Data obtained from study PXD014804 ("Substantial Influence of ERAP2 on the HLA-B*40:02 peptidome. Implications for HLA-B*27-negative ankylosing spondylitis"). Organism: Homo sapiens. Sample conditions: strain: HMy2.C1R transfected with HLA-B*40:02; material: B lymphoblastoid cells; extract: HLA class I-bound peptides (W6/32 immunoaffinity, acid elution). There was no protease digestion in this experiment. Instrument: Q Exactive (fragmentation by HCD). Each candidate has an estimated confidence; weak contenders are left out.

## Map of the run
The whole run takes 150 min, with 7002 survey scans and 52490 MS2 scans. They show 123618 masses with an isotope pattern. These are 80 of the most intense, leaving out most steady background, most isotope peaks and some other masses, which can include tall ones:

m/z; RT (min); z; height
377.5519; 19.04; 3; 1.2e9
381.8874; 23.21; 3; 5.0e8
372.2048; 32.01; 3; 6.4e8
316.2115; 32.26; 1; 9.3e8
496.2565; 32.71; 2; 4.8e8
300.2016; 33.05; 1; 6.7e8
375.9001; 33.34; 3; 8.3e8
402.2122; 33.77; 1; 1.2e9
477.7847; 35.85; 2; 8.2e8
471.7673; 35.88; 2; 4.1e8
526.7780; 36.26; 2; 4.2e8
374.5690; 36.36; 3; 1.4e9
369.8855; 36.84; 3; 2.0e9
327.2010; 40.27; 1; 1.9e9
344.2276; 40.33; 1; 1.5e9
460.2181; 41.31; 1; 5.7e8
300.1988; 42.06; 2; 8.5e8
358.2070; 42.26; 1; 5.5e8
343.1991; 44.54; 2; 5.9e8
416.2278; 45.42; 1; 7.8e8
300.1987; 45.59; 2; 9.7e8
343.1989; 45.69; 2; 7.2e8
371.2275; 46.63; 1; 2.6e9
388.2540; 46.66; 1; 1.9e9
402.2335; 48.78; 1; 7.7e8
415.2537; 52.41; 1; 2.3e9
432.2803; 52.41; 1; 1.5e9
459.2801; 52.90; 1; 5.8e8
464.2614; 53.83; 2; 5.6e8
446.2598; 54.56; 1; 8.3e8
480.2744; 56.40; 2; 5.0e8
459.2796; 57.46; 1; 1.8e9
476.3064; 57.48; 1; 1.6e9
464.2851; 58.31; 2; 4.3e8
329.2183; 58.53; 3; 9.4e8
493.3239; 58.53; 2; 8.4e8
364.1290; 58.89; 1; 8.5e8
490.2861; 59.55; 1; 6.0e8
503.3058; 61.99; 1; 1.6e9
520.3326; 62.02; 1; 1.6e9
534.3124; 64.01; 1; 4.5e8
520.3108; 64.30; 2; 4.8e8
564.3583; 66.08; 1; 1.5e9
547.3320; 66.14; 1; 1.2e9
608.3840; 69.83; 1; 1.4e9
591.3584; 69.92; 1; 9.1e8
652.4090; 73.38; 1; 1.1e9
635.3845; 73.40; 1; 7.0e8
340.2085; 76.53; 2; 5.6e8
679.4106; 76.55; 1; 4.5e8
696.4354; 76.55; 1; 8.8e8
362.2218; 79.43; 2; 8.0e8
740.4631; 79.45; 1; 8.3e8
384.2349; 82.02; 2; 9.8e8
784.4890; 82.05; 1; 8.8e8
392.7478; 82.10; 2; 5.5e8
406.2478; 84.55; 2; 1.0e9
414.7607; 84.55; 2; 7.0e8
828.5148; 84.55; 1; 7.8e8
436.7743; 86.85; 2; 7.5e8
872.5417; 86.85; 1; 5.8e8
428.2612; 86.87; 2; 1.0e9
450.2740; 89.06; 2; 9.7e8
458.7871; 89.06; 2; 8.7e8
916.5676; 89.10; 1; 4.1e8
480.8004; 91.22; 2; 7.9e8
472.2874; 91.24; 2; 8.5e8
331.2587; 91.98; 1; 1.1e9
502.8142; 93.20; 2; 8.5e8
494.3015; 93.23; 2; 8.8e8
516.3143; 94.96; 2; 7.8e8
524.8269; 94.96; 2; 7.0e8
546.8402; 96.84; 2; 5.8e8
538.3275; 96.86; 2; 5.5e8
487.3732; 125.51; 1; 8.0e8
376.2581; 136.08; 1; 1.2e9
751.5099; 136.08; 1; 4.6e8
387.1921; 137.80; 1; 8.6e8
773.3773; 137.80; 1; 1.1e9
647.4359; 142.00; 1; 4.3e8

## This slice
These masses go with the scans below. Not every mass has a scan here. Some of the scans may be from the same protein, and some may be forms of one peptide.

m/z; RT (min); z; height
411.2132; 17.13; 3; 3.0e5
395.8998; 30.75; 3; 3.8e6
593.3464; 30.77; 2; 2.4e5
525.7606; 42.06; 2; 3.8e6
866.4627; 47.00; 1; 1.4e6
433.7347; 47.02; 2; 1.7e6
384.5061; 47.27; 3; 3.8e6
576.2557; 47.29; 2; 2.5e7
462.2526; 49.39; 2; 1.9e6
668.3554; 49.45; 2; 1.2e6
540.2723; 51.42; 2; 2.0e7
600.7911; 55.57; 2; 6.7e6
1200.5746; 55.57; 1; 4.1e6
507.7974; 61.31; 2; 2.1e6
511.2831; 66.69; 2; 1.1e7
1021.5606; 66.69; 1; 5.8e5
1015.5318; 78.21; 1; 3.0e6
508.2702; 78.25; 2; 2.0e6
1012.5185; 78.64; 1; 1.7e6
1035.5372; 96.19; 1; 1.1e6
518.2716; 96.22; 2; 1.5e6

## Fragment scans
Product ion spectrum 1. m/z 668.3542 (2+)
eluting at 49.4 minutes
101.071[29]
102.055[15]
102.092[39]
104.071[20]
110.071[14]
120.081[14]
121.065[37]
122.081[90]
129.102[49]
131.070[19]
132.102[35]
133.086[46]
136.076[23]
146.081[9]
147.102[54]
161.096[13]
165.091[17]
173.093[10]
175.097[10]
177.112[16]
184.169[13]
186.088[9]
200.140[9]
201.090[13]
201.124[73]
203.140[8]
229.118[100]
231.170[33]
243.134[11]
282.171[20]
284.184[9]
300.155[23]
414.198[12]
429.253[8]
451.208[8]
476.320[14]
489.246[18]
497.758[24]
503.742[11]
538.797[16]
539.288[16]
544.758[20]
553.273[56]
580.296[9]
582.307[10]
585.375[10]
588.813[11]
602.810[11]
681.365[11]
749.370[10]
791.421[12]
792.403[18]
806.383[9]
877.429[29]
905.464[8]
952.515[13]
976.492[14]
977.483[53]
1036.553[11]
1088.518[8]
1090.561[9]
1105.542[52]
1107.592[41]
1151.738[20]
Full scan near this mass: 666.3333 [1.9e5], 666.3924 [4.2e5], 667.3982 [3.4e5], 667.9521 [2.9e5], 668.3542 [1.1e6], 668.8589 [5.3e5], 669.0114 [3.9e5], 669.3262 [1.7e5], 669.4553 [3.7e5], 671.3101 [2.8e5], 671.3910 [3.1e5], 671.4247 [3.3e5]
Assignment: VEANIQHGQQVL
Confidence: 99%
Source protein: Phosphatidylinositol 4,5-bisphosphate 3-kinase catalytic subunit gamma isoform (PIK3CG, P48736)
What each peak is:
m/z 132.10: y1+ +L
m/z 231.17: y2+ +V
m/z 681.37: y6+
m/z 1036.55: y9+ +NIQ
m/z 1107.59: y10+ +A
m/z 229.12: b2+ +VE
m/z 300.16: b3+ +A
m/z 414.20: b4+ +N
m/z 792.40: b7+ +IQH
m/z 977.48: b9+ +GQ
m/z 489.25: b9++
m/z 1105.54: b10+ +Q
m/z 553.27: b10++
m/z 602.81: b11++ +V
m/z 1090.56: y10-NH3+
m/z 1088.52: b10-NH3+
m/z 544.76: b10-NH3++
m/z 201.12: a2+
m/z 186.09: int AN
m/z 451.21: int QHGQ
m/z 101.07: imm Q
m/z 102.06: imm E
m/z 110.07: imm H

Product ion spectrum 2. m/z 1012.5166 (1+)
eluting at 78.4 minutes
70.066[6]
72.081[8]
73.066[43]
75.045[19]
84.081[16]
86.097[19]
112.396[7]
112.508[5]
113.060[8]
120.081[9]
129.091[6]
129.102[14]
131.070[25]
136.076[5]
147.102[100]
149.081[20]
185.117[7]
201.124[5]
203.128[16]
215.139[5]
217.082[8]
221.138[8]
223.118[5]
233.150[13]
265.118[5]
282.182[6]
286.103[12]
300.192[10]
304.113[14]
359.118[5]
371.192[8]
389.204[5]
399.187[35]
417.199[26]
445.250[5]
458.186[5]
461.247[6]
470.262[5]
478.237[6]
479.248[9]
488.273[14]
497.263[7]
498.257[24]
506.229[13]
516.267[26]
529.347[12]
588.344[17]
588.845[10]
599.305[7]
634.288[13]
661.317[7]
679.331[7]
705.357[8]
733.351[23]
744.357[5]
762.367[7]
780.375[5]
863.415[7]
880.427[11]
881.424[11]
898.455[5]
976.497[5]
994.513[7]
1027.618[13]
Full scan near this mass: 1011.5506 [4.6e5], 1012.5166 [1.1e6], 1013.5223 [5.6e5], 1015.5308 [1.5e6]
Assignment: SESLVYTTL
Confidence: 99%
Source protein: Splicing factor 3B subunit 3 (SF3B3, Q15393)
What each peak is:
m/z 233.15: y2+ +TL
m/z 497.26: y4+ +YT
m/z 217.08: b2+ +SE
m/z 304.11: b3+ +S
m/z 417.20: b4+ +L
m/z 516.27: b5+ +V
m/z 679.33: b6+ +Y
m/z 780.38: b7+ +T
m/z 881.42: b8+ +T
m/z 215.14: y2-H2O+
m/z 479.25: y4-H2O+
m/z 399.19: b4-H2O+
m/z 498.26: b5-H2O+
m/z 661.32: b6-H2O+
m/z 762.37: b7-H2O+
m/z 863.42: b8-H2O+
m/z 389.20: a4+
m/z 488.27: a5+
m/z 994.51: precursor-H2O+
m/z 282.18: int SLV-H2O
m/z 300.19: int SLV
m/z 72.08: imm V
m/z 86.10: imm L/I
m/z 136.08: imm Y

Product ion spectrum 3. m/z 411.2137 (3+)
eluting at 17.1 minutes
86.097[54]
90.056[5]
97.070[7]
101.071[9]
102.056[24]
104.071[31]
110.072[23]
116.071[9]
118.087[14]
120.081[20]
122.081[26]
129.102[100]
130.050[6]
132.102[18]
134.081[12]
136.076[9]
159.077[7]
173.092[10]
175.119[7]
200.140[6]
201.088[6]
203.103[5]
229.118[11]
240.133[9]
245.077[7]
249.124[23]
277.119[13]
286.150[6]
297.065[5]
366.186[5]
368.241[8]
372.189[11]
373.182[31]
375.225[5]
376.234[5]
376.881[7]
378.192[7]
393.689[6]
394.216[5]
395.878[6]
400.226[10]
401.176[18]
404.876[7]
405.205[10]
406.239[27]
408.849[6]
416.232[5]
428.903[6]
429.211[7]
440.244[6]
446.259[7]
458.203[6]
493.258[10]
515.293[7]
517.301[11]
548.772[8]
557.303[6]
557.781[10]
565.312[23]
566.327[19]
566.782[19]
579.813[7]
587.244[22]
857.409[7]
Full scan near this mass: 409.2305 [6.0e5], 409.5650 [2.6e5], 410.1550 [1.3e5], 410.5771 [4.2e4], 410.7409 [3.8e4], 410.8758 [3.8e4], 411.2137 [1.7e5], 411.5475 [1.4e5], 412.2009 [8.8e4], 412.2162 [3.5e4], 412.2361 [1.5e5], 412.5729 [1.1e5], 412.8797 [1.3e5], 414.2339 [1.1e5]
Assignment: REDGEKAAKEV
Confidence: 99%
Source protein: Guanine nucleotide-binding protein G(i) subunit alpha-3 (GNAI3, P08754)
What each peak is:
m/z 118.09: y1+ +V
m/z 375.23: y3+ +KE
m/z 446.26: y4+ +A
m/z 517.30: y5+ +A
m/z 416.23: y8++ +GEK
m/z 286.15: b2+ +RE
m/z 401.18: b3+ +D
m/z 458.20: b4+ +G
m/z 587.24: b5+ +E
m/z 393.69: b7++ +KA
m/z 857.41: b8+ +A
m/z 429.21: b8++
m/z 493.26: b9++ +K
m/z 557.78: b10++ +E
m/z 229.12: y2-H2O+
m/z 548.77: b10-H2O++
m/z 373.18: a3+
m/z 405.21: precursor-H2O+++
m/z 102.06: imm E

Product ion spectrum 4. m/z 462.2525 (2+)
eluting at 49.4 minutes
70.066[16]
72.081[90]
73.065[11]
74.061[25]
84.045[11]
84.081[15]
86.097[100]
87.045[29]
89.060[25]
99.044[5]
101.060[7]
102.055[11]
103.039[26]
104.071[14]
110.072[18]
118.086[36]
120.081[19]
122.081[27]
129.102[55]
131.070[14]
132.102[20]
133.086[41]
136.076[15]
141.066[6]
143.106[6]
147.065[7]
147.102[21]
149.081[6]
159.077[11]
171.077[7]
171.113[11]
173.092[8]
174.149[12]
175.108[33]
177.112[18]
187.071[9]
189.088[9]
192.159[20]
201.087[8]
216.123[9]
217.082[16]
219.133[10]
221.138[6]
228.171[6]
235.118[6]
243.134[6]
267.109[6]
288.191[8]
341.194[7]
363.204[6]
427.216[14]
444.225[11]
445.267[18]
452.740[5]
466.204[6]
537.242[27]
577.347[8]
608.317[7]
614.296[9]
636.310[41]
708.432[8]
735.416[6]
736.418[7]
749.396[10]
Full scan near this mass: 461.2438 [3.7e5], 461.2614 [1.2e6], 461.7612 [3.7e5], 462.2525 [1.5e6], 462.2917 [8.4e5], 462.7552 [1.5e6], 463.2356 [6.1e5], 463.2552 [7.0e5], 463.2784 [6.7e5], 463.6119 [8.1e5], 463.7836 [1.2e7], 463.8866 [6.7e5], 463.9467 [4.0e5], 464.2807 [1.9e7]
Assignment: HEAQAVLGV
Confidence: 95%
Source protein: Transducin beta-like protein 3 (TBL3, Q12788)
What each peak is:
m/z 118.09: y1+ +V
m/z 175.11: y2+ +G
m/z 288.19: y3+ +L
m/z 267.11: b2+ +HE
m/z 466.20: b4+ +AQ
m/z 537.24: b5+ +A
m/z 636.31: b6+ +V
m/z 749.40: b7+ +L
m/z 608.32: a6+
m/z 72.08: imm V
m/z 84.05: imm E-H2O
m/z 86.10: imm L/I
m/z 102.06: imm E
m/z 110.07: imm H

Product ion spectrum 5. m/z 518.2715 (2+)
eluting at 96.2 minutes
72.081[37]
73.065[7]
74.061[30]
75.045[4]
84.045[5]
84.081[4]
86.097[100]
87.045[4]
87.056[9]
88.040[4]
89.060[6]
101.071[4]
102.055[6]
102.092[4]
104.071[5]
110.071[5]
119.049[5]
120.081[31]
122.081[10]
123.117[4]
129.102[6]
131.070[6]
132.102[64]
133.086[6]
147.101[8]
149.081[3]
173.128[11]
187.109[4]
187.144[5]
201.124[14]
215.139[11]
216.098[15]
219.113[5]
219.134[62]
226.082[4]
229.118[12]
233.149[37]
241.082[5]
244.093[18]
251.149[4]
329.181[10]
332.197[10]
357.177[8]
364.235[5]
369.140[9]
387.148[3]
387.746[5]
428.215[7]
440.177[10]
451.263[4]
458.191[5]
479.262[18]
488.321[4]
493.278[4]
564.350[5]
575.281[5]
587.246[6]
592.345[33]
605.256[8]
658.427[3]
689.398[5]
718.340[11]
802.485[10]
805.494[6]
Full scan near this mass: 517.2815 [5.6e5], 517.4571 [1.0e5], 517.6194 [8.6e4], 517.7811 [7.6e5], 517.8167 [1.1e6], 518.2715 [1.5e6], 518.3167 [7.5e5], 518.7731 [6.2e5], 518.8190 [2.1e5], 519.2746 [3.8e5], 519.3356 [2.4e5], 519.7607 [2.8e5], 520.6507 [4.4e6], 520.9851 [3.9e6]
Assignment: EEQAFLVSL
Confidence: 99%
Source protein: AT-rich interactive domain-containing protein 5A (ARID5A, Q03989)
What each peak is:
m/z 132.10: y1+ +L
m/z 219.13: y2+ +S
m/z 387.15: b3+ +EEQ
m/z 458.19: b4+ +A
m/z 605.26: b5+ +F
m/z 718.34: b6+ +L
m/z 201.12: y2-H2O+
m/z 241.08: b2-H2O+
m/z 369.14: b3-H2O+
m/z 440.18: b4-H2O+
m/z 587.25: b5-H2O+
m/z 102.06: a1+
m/z 187.11: int VS
m/z 219.11: int AF
m/z 332.20: int AFL
m/z 72.08: imm V
m/z 84.05: imm E-H2O
m/z 86.10: imm L/I
m/z 101.07: imm Q
m/z 120.08: imm F

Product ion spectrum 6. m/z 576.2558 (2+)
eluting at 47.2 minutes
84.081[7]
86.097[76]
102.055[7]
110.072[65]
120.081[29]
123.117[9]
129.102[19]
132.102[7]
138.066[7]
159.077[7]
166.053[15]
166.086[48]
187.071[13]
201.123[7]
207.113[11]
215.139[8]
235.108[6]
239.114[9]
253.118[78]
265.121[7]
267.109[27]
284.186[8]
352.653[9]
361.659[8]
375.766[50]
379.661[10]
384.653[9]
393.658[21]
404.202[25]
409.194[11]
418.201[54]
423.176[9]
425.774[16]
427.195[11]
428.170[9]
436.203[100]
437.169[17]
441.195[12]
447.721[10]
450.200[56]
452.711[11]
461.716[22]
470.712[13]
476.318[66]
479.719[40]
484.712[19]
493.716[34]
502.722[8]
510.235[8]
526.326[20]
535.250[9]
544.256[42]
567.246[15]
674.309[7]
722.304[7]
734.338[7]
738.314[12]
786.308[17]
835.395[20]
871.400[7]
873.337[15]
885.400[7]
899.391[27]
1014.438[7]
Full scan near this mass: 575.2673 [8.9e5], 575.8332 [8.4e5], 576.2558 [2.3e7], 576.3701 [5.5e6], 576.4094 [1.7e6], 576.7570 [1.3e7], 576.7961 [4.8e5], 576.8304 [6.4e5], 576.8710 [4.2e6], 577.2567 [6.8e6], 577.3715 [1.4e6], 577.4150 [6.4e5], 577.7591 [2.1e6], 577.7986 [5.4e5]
Assignment: HEKDM(ox)ELSF
Confidence: 99%
Source protein: E3 ubiquitin-protein ligase makorin-1 (MKRN1, Q9UHC7) (or a close relative)
What each peak is:
m/z 166.09: y1+ +F
m/z 253.12: y2+ +S
m/z 885.40: y7+
m/z 1014.44: y8+ +E
m/z 267.11: b2+ +HE
m/z 510.24: b4+ +KD
m/z 786.31: b6+ +M(ox)E
m/z 393.66: b6++
m/z 899.39: b7+ +L
m/z 450.20: b7++
m/z 493.72: b8++ +S
m/z 235.11: y2-H2O+
m/z 384.65: b6-H2O++
m/z 835.40: b7-CH4SO+
m/z 441.20: b7-H2O++
m/z 484.71: b8-H2O++
m/z 239.11: a2+
m/z 871.40: a7+
m/z 544.26: precursor-CH4SO++
m/z 567.25: precursor-H2O++
m/z 201.12: int LS
m/z 84.08: imm K-NH3
m/z 86.10: imm L/I
m/z 102.06: imm E
m/z 110.07: imm H
m/z 120.08: imm F

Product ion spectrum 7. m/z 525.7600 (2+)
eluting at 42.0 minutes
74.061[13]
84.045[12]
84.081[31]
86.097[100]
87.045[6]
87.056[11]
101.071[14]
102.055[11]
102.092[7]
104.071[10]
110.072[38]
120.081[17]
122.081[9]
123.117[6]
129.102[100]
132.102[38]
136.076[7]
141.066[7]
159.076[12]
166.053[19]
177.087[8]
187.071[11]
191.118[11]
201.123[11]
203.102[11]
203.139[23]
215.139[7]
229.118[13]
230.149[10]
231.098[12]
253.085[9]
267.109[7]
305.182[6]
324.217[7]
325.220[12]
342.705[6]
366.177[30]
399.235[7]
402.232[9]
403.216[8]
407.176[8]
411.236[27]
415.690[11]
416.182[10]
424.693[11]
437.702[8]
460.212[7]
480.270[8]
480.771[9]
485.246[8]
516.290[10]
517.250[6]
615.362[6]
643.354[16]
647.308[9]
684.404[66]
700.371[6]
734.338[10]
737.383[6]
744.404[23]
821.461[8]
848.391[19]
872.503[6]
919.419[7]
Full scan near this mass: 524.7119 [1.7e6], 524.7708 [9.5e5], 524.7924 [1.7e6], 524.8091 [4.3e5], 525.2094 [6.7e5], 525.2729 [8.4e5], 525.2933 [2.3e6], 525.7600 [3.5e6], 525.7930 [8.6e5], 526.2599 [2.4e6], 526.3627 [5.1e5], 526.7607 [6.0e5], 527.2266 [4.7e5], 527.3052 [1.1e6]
Assignment: M(ox)EKEISNAL
Confidence: 95%
Source protein: Sentrin-specific protease 2 (SENP2, Q9HC62)
What each peak is:
m/z 132.10: y1+ +L
m/z 203.14: y2+ +A
m/z 647.31: b5+
m/z 734.34: b6+ +S
m/z 848.39: b7+ +N
m/z 424.69: b7++
m/z 919.42: b8+ +A
m/z 460.21: b8++
m/z 415.69: b7-H2O++
m/z 416.18: b7-NH3++
m/z 517.25: precursor-NH3++
m/z 84.05: imm E-H2O
m/z 84.08: imm K-NH3
m/z 86.10: imm L/I
m/z 87.06: imm N
m/z 102.06: imm E

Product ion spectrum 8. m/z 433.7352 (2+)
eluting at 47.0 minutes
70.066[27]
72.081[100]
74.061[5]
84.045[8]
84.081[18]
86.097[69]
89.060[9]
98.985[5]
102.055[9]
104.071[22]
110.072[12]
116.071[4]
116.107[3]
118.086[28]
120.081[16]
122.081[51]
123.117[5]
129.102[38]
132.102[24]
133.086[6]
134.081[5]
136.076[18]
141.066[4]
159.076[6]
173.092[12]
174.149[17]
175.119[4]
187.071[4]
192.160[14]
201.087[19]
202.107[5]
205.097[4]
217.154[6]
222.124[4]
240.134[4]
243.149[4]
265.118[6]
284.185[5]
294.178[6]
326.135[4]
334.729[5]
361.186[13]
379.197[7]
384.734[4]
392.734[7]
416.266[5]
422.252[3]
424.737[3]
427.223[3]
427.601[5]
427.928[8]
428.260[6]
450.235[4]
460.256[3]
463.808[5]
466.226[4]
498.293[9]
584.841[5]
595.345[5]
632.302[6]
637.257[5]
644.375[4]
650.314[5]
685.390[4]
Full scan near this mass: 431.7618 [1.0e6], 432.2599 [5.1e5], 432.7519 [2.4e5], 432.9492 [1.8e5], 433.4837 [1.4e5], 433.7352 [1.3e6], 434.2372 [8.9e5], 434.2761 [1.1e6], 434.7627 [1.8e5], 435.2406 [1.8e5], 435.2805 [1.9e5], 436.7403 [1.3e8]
Assignment: AEAPPPSVV
Confidence: 99%
Source protein: Probable ATP-dependent RNA helicase DDX17 (DDX17, Q92841)
What each peak is:
m/z 118.09: y1+ +V
m/z 217.15: y2+ +V
m/z 498.29: y5+ +PPS
m/z 595.35: y6+ +P
m/z 201.09: b2+ +AE
m/z 466.23: b5+ +APP
m/z 650.31: b7+ +PS
m/z 632.30: b7-H2O+
m/z 173.09: a2+
m/z 379.20: int PPPS
m/z 70.07: imm P
m/z 72.08: imm V
m/z 84.05: imm E-H2O
m/z 102.06: imm E

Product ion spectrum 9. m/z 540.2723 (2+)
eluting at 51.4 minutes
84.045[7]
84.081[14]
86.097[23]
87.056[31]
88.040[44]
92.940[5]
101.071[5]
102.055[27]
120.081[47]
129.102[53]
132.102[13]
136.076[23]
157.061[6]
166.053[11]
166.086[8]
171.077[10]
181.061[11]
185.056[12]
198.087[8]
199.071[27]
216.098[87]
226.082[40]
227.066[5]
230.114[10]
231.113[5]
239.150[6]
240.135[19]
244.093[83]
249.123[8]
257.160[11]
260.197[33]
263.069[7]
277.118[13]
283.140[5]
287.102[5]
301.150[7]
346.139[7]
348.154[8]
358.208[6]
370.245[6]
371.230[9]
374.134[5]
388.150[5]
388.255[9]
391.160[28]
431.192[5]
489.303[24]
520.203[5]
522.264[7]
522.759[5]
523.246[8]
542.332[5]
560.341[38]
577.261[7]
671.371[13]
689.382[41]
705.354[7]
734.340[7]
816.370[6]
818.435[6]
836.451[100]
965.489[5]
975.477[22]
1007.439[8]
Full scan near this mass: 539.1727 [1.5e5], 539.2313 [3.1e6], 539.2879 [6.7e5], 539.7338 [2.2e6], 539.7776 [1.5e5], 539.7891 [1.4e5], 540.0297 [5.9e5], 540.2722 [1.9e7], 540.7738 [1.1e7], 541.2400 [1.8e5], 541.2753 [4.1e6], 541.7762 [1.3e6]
Assignment: NEFEATQKL
Confidence: 99%
Source protein: Nuclear factor interleukin-3-regulated protein (NFIL3, Q16649)
What each peak is:
m/z 132.10: y1+ +L
m/z 260.20: y2+ +K
m/z 388.26: y3+ +Q
m/z 489.30: y4+ +T
m/z 560.34: y5+ +A
m/z 689.38: y6+ +E
m/z 836.45: y7+ +F
m/z 965.49: y8+ +E
m/z 244.09: b2+ +NE
m/z 391.16: b3+ +F
m/z 520.20: b4+ +E
m/z 370.25: y3-H2O+
m/z 371.23: y3-NH3+
m/z 542.33: y5-H2O+
m/z 671.37: y6-H2O+
m/z 818.44: y7-H2O+
m/z 226.08: b2-H2O+
m/z 227.07: b2-NH3+
m/z 374.13: b3-NH3+
m/z 87.06: a1+
m/z 216.10: a2+
m/z 230.11: int TQ
m/z 249.12: int EF-CO
m/z 257.16: int QK
m/z 277.12: int EF
m/z 283.14: int ATQ-H2O
m/z 301.15: int ATQ
m/z 348.15: int FEA
m/z 358.21: int TQK
m/z 84.05: imm E-H2O
m/z 84.08: imm K-NH3
m/z 86.10: imm L/I
m/z 101.07: imm Q
m/z 102.06: imm E
m/z 120.08: imm F

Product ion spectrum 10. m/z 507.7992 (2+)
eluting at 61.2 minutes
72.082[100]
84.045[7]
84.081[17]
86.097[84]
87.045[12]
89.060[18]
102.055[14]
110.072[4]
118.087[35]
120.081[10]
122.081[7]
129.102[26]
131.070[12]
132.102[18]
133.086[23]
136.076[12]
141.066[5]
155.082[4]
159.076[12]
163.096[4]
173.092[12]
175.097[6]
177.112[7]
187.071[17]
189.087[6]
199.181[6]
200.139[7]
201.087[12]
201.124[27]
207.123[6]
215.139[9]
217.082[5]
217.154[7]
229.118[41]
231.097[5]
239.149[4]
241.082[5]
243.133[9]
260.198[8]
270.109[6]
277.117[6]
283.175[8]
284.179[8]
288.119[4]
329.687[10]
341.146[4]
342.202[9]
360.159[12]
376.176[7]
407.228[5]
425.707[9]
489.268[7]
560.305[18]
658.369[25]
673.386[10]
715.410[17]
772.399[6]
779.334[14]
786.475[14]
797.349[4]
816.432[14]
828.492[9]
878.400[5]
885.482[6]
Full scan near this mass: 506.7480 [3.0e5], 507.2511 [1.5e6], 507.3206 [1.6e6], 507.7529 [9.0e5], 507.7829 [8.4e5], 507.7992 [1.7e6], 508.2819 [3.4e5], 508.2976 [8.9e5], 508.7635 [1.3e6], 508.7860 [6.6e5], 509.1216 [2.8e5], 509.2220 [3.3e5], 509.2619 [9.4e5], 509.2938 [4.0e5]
Assignment: VELIAKNDL
Confidence: 85%
Lower-ranked matches: EVILENGKL, 5%
More than one sequence is compatible with the scan.
Source protein: Centrosomal protein of 44 kDa (CEP44, Q9C0F1)
What each peak is for the first candidate:
m/z 132.10: y1+ +L
m/z 489.27: y4+ +KND
m/z 560.31: y5+ +A
m/z 673.39: y6+ +I
m/z 786.48: y7+ +L
m/z 229.12: b2+ +VE
m/z 342.20: b3+ +L
m/z 201.12: a2+
m/z 72.08: imm V
m/z 84.05: imm E-H2O
m/z 84.08: imm K-NH3
m/z 86.10: imm L/I
m/z 102.06: imm E

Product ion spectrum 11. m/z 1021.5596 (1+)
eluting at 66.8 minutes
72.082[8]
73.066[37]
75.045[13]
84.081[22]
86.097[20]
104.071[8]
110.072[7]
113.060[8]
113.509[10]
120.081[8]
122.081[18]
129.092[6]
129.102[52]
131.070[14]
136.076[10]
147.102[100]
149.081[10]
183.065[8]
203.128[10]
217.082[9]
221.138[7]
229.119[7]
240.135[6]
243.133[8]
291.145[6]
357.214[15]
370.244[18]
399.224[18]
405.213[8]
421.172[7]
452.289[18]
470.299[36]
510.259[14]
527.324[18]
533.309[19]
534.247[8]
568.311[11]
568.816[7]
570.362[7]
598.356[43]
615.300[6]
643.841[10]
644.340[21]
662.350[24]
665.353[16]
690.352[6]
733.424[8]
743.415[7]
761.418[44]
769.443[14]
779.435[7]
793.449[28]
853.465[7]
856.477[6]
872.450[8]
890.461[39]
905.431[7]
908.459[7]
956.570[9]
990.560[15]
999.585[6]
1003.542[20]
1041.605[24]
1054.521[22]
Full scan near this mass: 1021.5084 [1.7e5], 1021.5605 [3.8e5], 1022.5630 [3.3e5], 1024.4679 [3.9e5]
Assignment: VEKLGAYEL
Confidence: 99%
Source protein: AT-rich interactive domain-containing protein 5A (ARID5A, Q03989)
What each peak is:
m/z 665.35: y6+
m/z 793.45: y7+ +K
m/z 229.12: b2+ +VE
m/z 357.21: b3+ +K
m/z 470.30: b4+ +L
m/z 527.32: b5+ +G
m/z 598.36: b6+ +A
m/z 761.42: b7+ +Y
m/z 890.46: b8+ +E
m/z 243.13: y2-H2O+
m/z 452.29: b4-H2O+
m/z 743.42: b7-H2O+
m/z 872.45: b8-H2O+
m/z 570.36: a6+
m/z 733.42: a7+
m/z 1003.54: precursor-H2O+
m/z 370.24: int KLGA
m/z 405.21: int LGAY
m/z 421.17: int GAYE
m/z 72.08: imm V
m/z 84.08: imm K-NH3
m/z 86.10: imm L/I
m/z 136.08: imm Y

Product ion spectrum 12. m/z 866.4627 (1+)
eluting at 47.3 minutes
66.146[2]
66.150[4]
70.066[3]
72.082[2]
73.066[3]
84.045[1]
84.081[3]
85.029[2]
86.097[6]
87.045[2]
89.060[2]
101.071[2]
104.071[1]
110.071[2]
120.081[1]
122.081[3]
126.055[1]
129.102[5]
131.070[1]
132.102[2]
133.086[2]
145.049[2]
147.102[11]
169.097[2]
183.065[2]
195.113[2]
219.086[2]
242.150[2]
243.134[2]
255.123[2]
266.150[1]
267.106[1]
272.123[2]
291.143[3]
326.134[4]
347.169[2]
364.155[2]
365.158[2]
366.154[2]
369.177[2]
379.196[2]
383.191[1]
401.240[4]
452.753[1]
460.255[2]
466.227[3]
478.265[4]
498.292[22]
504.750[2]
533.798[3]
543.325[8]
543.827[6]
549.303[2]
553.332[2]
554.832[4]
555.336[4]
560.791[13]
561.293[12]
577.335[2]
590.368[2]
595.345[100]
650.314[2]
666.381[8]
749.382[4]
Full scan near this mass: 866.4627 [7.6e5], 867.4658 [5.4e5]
Same neutral mass as scan 8, at another charge and at about the same time. Recurring here: scan 8's b5+, b7+, y5+ and y6+.
Assignment: AEAPPPSVV
Confidence: 99%
Source protein: Probable ATP-dependent RNA helicase DDX17 (DDX17, Q92841)
What each peak is:
m/z 401.24: y4+
m/z 498.29: y5+ +P
m/z 595.35: y6+ +P
m/z 666.38: y7+ +A
m/z 272.12: b3+ +AEA
m/z 369.18: b4+ +P
m/z 466.23: b5+ +P
m/z 650.31: b7+ +PS
m/z 749.38: b8+ +V
m/z 577.34: y6-H2O+
m/z 169.10: int AP
m/z 195.11: int PP
m/z 266.15: int APP
m/z 379.20: int PPPS
m/z 478.27: int PPPSV
m/z 70.07: imm P
m/z 72.08: imm V
m/z 84.05: imm E-H2O

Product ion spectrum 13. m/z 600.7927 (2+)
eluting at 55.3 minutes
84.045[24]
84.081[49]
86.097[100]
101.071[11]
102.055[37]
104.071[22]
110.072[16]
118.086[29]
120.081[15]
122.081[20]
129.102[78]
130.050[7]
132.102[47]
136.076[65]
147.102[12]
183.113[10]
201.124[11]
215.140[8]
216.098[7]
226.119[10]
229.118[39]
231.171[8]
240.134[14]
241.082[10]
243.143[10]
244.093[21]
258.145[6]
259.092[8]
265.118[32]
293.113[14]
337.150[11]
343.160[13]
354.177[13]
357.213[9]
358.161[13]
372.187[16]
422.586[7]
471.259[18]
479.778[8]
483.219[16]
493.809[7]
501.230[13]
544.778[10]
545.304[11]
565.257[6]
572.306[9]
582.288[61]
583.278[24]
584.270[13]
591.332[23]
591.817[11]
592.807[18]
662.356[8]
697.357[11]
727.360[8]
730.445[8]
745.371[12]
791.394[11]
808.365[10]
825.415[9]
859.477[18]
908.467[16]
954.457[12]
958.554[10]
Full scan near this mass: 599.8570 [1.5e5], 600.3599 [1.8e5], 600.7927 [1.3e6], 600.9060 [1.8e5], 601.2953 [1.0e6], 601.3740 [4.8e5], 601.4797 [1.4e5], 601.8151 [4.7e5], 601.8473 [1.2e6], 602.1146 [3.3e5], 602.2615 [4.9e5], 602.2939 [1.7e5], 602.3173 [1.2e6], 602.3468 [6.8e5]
Assignment: YEKYLQEEV
Confidence: 99%
Source protein: Septin-9 (SEPTIN9, Q9UHD8)
What each peak is:
m/z 118.09: y1+ +V
m/z 908.47: y7+
m/z 293.11: b2+ +YE
m/z 584.27: b4+ +KY
m/z 697.36: b5+ +L
m/z 825.42: b6+ +Q
m/z 954.46: b7+ +E
m/z 229.12: y2-H2O+
m/z 358.16: y3-H2O+
m/z 265.12: a2+
m/z 84.05: imm E-H2O
m/z 84.08: imm K-NH3
m/z 86.10: imm L/I
m/z 101.07: imm Q
m/z 102.06: imm E
m/z 136.08: imm Y

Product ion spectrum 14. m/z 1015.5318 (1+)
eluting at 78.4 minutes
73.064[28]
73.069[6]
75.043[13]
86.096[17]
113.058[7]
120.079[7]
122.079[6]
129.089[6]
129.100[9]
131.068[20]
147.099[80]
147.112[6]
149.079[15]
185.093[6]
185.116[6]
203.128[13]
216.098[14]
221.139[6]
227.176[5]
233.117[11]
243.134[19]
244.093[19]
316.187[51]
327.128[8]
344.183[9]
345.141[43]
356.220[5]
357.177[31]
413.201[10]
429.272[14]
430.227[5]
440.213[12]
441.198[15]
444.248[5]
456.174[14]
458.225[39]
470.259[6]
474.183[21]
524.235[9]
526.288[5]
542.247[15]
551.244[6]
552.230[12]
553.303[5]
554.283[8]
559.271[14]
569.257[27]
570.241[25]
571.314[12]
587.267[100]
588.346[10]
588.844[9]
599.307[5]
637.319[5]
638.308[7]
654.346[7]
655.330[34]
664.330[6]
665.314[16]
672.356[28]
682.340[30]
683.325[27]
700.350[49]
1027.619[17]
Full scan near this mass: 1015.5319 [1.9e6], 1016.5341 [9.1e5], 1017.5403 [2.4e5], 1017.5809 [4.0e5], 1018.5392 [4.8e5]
Assignment: LETNEIPSL
Confidence: 99%
Source protein: ATPase WRNIP1 (WRNIP1, Q96S55)
What each peak is:
m/z 316.19: y3+ +PSL
m/z 429.27: y4+ +I
m/z 672.36: y6+ +NE
m/z 243.13: b2+ +LE
m/z 344.18: b3+ +T
m/z 458.23: b4+ +N
m/z 587.27: b5+ +E
m/z 700.35: b6+ +I
m/z 654.35: y6-H2O+
m/z 655.33: y6-NH3+
m/z 440.21: b4-H2O+
m/z 441.20: b4-NH3+
m/z 569.26: b5-H2O+
m/z 570.24: b5-NH3+
m/z 682.34: b6-H2O+
m/z 683.33: b6-NH3+
m/z 430.23: a4+
m/z 559.27: a5+
m/z 185.09: int PS
m/z 216.10: int TN
m/z 244.09: int NE
m/z 327.13: int ETN-H2O
m/z 345.14: int ETN
m/z 357.18: int NEI
m/z 474.18: int ETNE
m/z 86.10: imm L/I

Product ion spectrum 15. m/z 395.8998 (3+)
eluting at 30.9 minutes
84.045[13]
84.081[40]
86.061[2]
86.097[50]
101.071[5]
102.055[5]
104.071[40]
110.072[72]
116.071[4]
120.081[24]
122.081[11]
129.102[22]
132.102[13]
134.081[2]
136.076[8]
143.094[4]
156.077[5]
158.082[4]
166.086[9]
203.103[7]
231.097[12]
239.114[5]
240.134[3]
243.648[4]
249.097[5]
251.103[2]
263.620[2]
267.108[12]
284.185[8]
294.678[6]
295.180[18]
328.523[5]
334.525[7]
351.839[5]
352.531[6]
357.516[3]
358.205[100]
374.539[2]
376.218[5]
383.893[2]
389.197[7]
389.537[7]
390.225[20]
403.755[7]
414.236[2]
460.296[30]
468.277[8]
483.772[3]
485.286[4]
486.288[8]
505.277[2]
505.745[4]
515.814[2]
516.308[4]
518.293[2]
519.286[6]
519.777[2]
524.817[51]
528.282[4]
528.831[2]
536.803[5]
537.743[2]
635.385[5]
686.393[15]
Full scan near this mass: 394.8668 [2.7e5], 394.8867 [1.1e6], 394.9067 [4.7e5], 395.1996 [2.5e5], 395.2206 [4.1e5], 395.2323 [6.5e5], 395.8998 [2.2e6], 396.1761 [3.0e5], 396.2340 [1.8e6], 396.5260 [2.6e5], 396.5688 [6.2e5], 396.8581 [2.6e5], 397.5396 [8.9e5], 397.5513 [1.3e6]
Assignment: HEKRYLRAL
Confidence: 99%
Source protein: Transducin beta-like protein 3 (TBL3, Q12788)
What each peak is:
m/z 132.10: y1+ +L
m/z 635.39: y5+
m/z 460.30: y7++ +KR
m/z 524.82: y8++ +E
m/z 267.11: b2+ +HE
m/z 515.81: y8-H2O++
m/z 516.31: y8-NH3++
m/z 249.10: b2-H2O+
m/z 483.77: b7-NH3++
m/z 519.29: b8-NH3++
m/z 239.11: a2+
m/z 390.23: precursor-NH3+++
m/z 84.05: imm E-H2O
m/z 84.08: imm K-NH3
m/z 86.10: imm L/I
m/z 102.06: imm E
m/z 110.07: imm H
m/z 136.08: imm Y

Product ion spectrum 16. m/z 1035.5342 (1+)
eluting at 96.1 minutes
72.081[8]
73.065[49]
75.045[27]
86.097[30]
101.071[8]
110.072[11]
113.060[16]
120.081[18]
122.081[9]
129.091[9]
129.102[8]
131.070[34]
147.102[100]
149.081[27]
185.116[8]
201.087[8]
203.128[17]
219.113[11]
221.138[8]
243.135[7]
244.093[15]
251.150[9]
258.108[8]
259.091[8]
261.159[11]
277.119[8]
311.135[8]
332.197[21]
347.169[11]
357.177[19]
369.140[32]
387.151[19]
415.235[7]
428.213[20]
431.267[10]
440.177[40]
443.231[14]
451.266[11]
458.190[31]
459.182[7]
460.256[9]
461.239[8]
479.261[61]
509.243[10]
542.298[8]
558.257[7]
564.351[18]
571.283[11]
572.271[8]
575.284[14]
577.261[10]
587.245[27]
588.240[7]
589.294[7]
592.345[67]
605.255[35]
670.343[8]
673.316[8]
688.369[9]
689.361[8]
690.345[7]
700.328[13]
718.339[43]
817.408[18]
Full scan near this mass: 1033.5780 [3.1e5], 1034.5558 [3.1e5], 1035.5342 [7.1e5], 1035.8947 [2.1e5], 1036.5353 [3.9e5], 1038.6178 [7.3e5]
Same neutral mass as scan 5, in a different charge state and at about the same time. Shared peaks include that scan's b3+, b4+, b5+ and b6+.
Assignment: EEQAFLVSL
Confidence: 99%
Source protein: AT-rich interactive domain-containing protein 5A (ARID5A, Q03989)
What each peak is:
m/z 259.09: b2+ +EE
m/z 387.15: b3+ +Q
m/z 458.19: b4+ +A
m/z 605.26: b5+ +F
m/z 718.34: b6+ +L
m/z 817.41: b7+ +V
m/z 440.18: b4-H2O+
m/z 587.25: b5-H2O+
m/z 700.33: b6-H2O+
m/z 577.26: a5+
m/z 690.35: a6+
m/z 332.20: int AFL
m/z 347.17: int QAF
m/z 431.27: int AFLV
m/z 460.26: int QAFL
m/z 72.08: imm V
m/z 86.10: imm L/I
m/z 101.07: imm Q
m/z 120.08: imm F

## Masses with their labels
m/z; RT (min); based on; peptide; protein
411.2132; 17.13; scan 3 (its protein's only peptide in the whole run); REDGEKAAKEV; GNAI3 (rests on one peptide)
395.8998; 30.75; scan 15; HEKRYLRAL; TBL3
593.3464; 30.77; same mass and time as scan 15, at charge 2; HEKRYLRAL; TBL3
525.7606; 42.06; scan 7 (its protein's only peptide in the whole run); M(ox)EKEISNAL; SENP2 (rests on one peptide)
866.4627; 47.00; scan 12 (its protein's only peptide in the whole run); AEAPPPSVV; DDX17 (rests on one peptide)
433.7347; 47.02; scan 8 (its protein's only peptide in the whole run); AEAPPPSVV; DDX17 (rests on one peptide)
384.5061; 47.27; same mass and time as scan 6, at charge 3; HEKDM(ox)ELSF; MKRN1 (or a close relative)
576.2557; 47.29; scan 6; HEKDM(ox)ELSF; MKRN1 (or a close relative)
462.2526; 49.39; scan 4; HEAQAVLGV; TBL3
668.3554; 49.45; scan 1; VEANIQHGQQVL; PIK3CG
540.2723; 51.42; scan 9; NEFEATQKL; NFIL3
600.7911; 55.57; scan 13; YEKYLQEEV; SEPTIN9
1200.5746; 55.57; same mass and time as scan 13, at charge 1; YEKYLQEEV; SEPTIN9
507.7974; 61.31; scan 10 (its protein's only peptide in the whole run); VELIAKNDL; CEP44 (rests on one peptide)
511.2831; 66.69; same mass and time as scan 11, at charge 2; VEKLGAYEL; ARID5A
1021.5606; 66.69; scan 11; VEKLGAYEL; ARID5A
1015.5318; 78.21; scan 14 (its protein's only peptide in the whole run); LETNEIPSL; WRNIP1 (rests on one peptide)
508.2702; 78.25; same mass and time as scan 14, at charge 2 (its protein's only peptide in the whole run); LETNEIPSL; WRNIP1 (rests on one peptide)
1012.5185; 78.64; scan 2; SESLVYTTL; SF3B3
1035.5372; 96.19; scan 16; EEQAFLVSL; ARID5A
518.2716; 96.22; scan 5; EEQAFLVSL; ARID5A

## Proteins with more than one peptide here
- Scans 4 and 15: 2 peptides of Transducin beta-like protein 3 (TBL3, Q12788). These scans cover residues 662-670 and 729-737 of its 808 residues.
- Scans 5, 11 and 16: 2 peptides of AT-rich interactive domain-containing protein 5A (ARID5A, Q03989). These scans cover residues 57-65 and 96-104 of its 594 residues.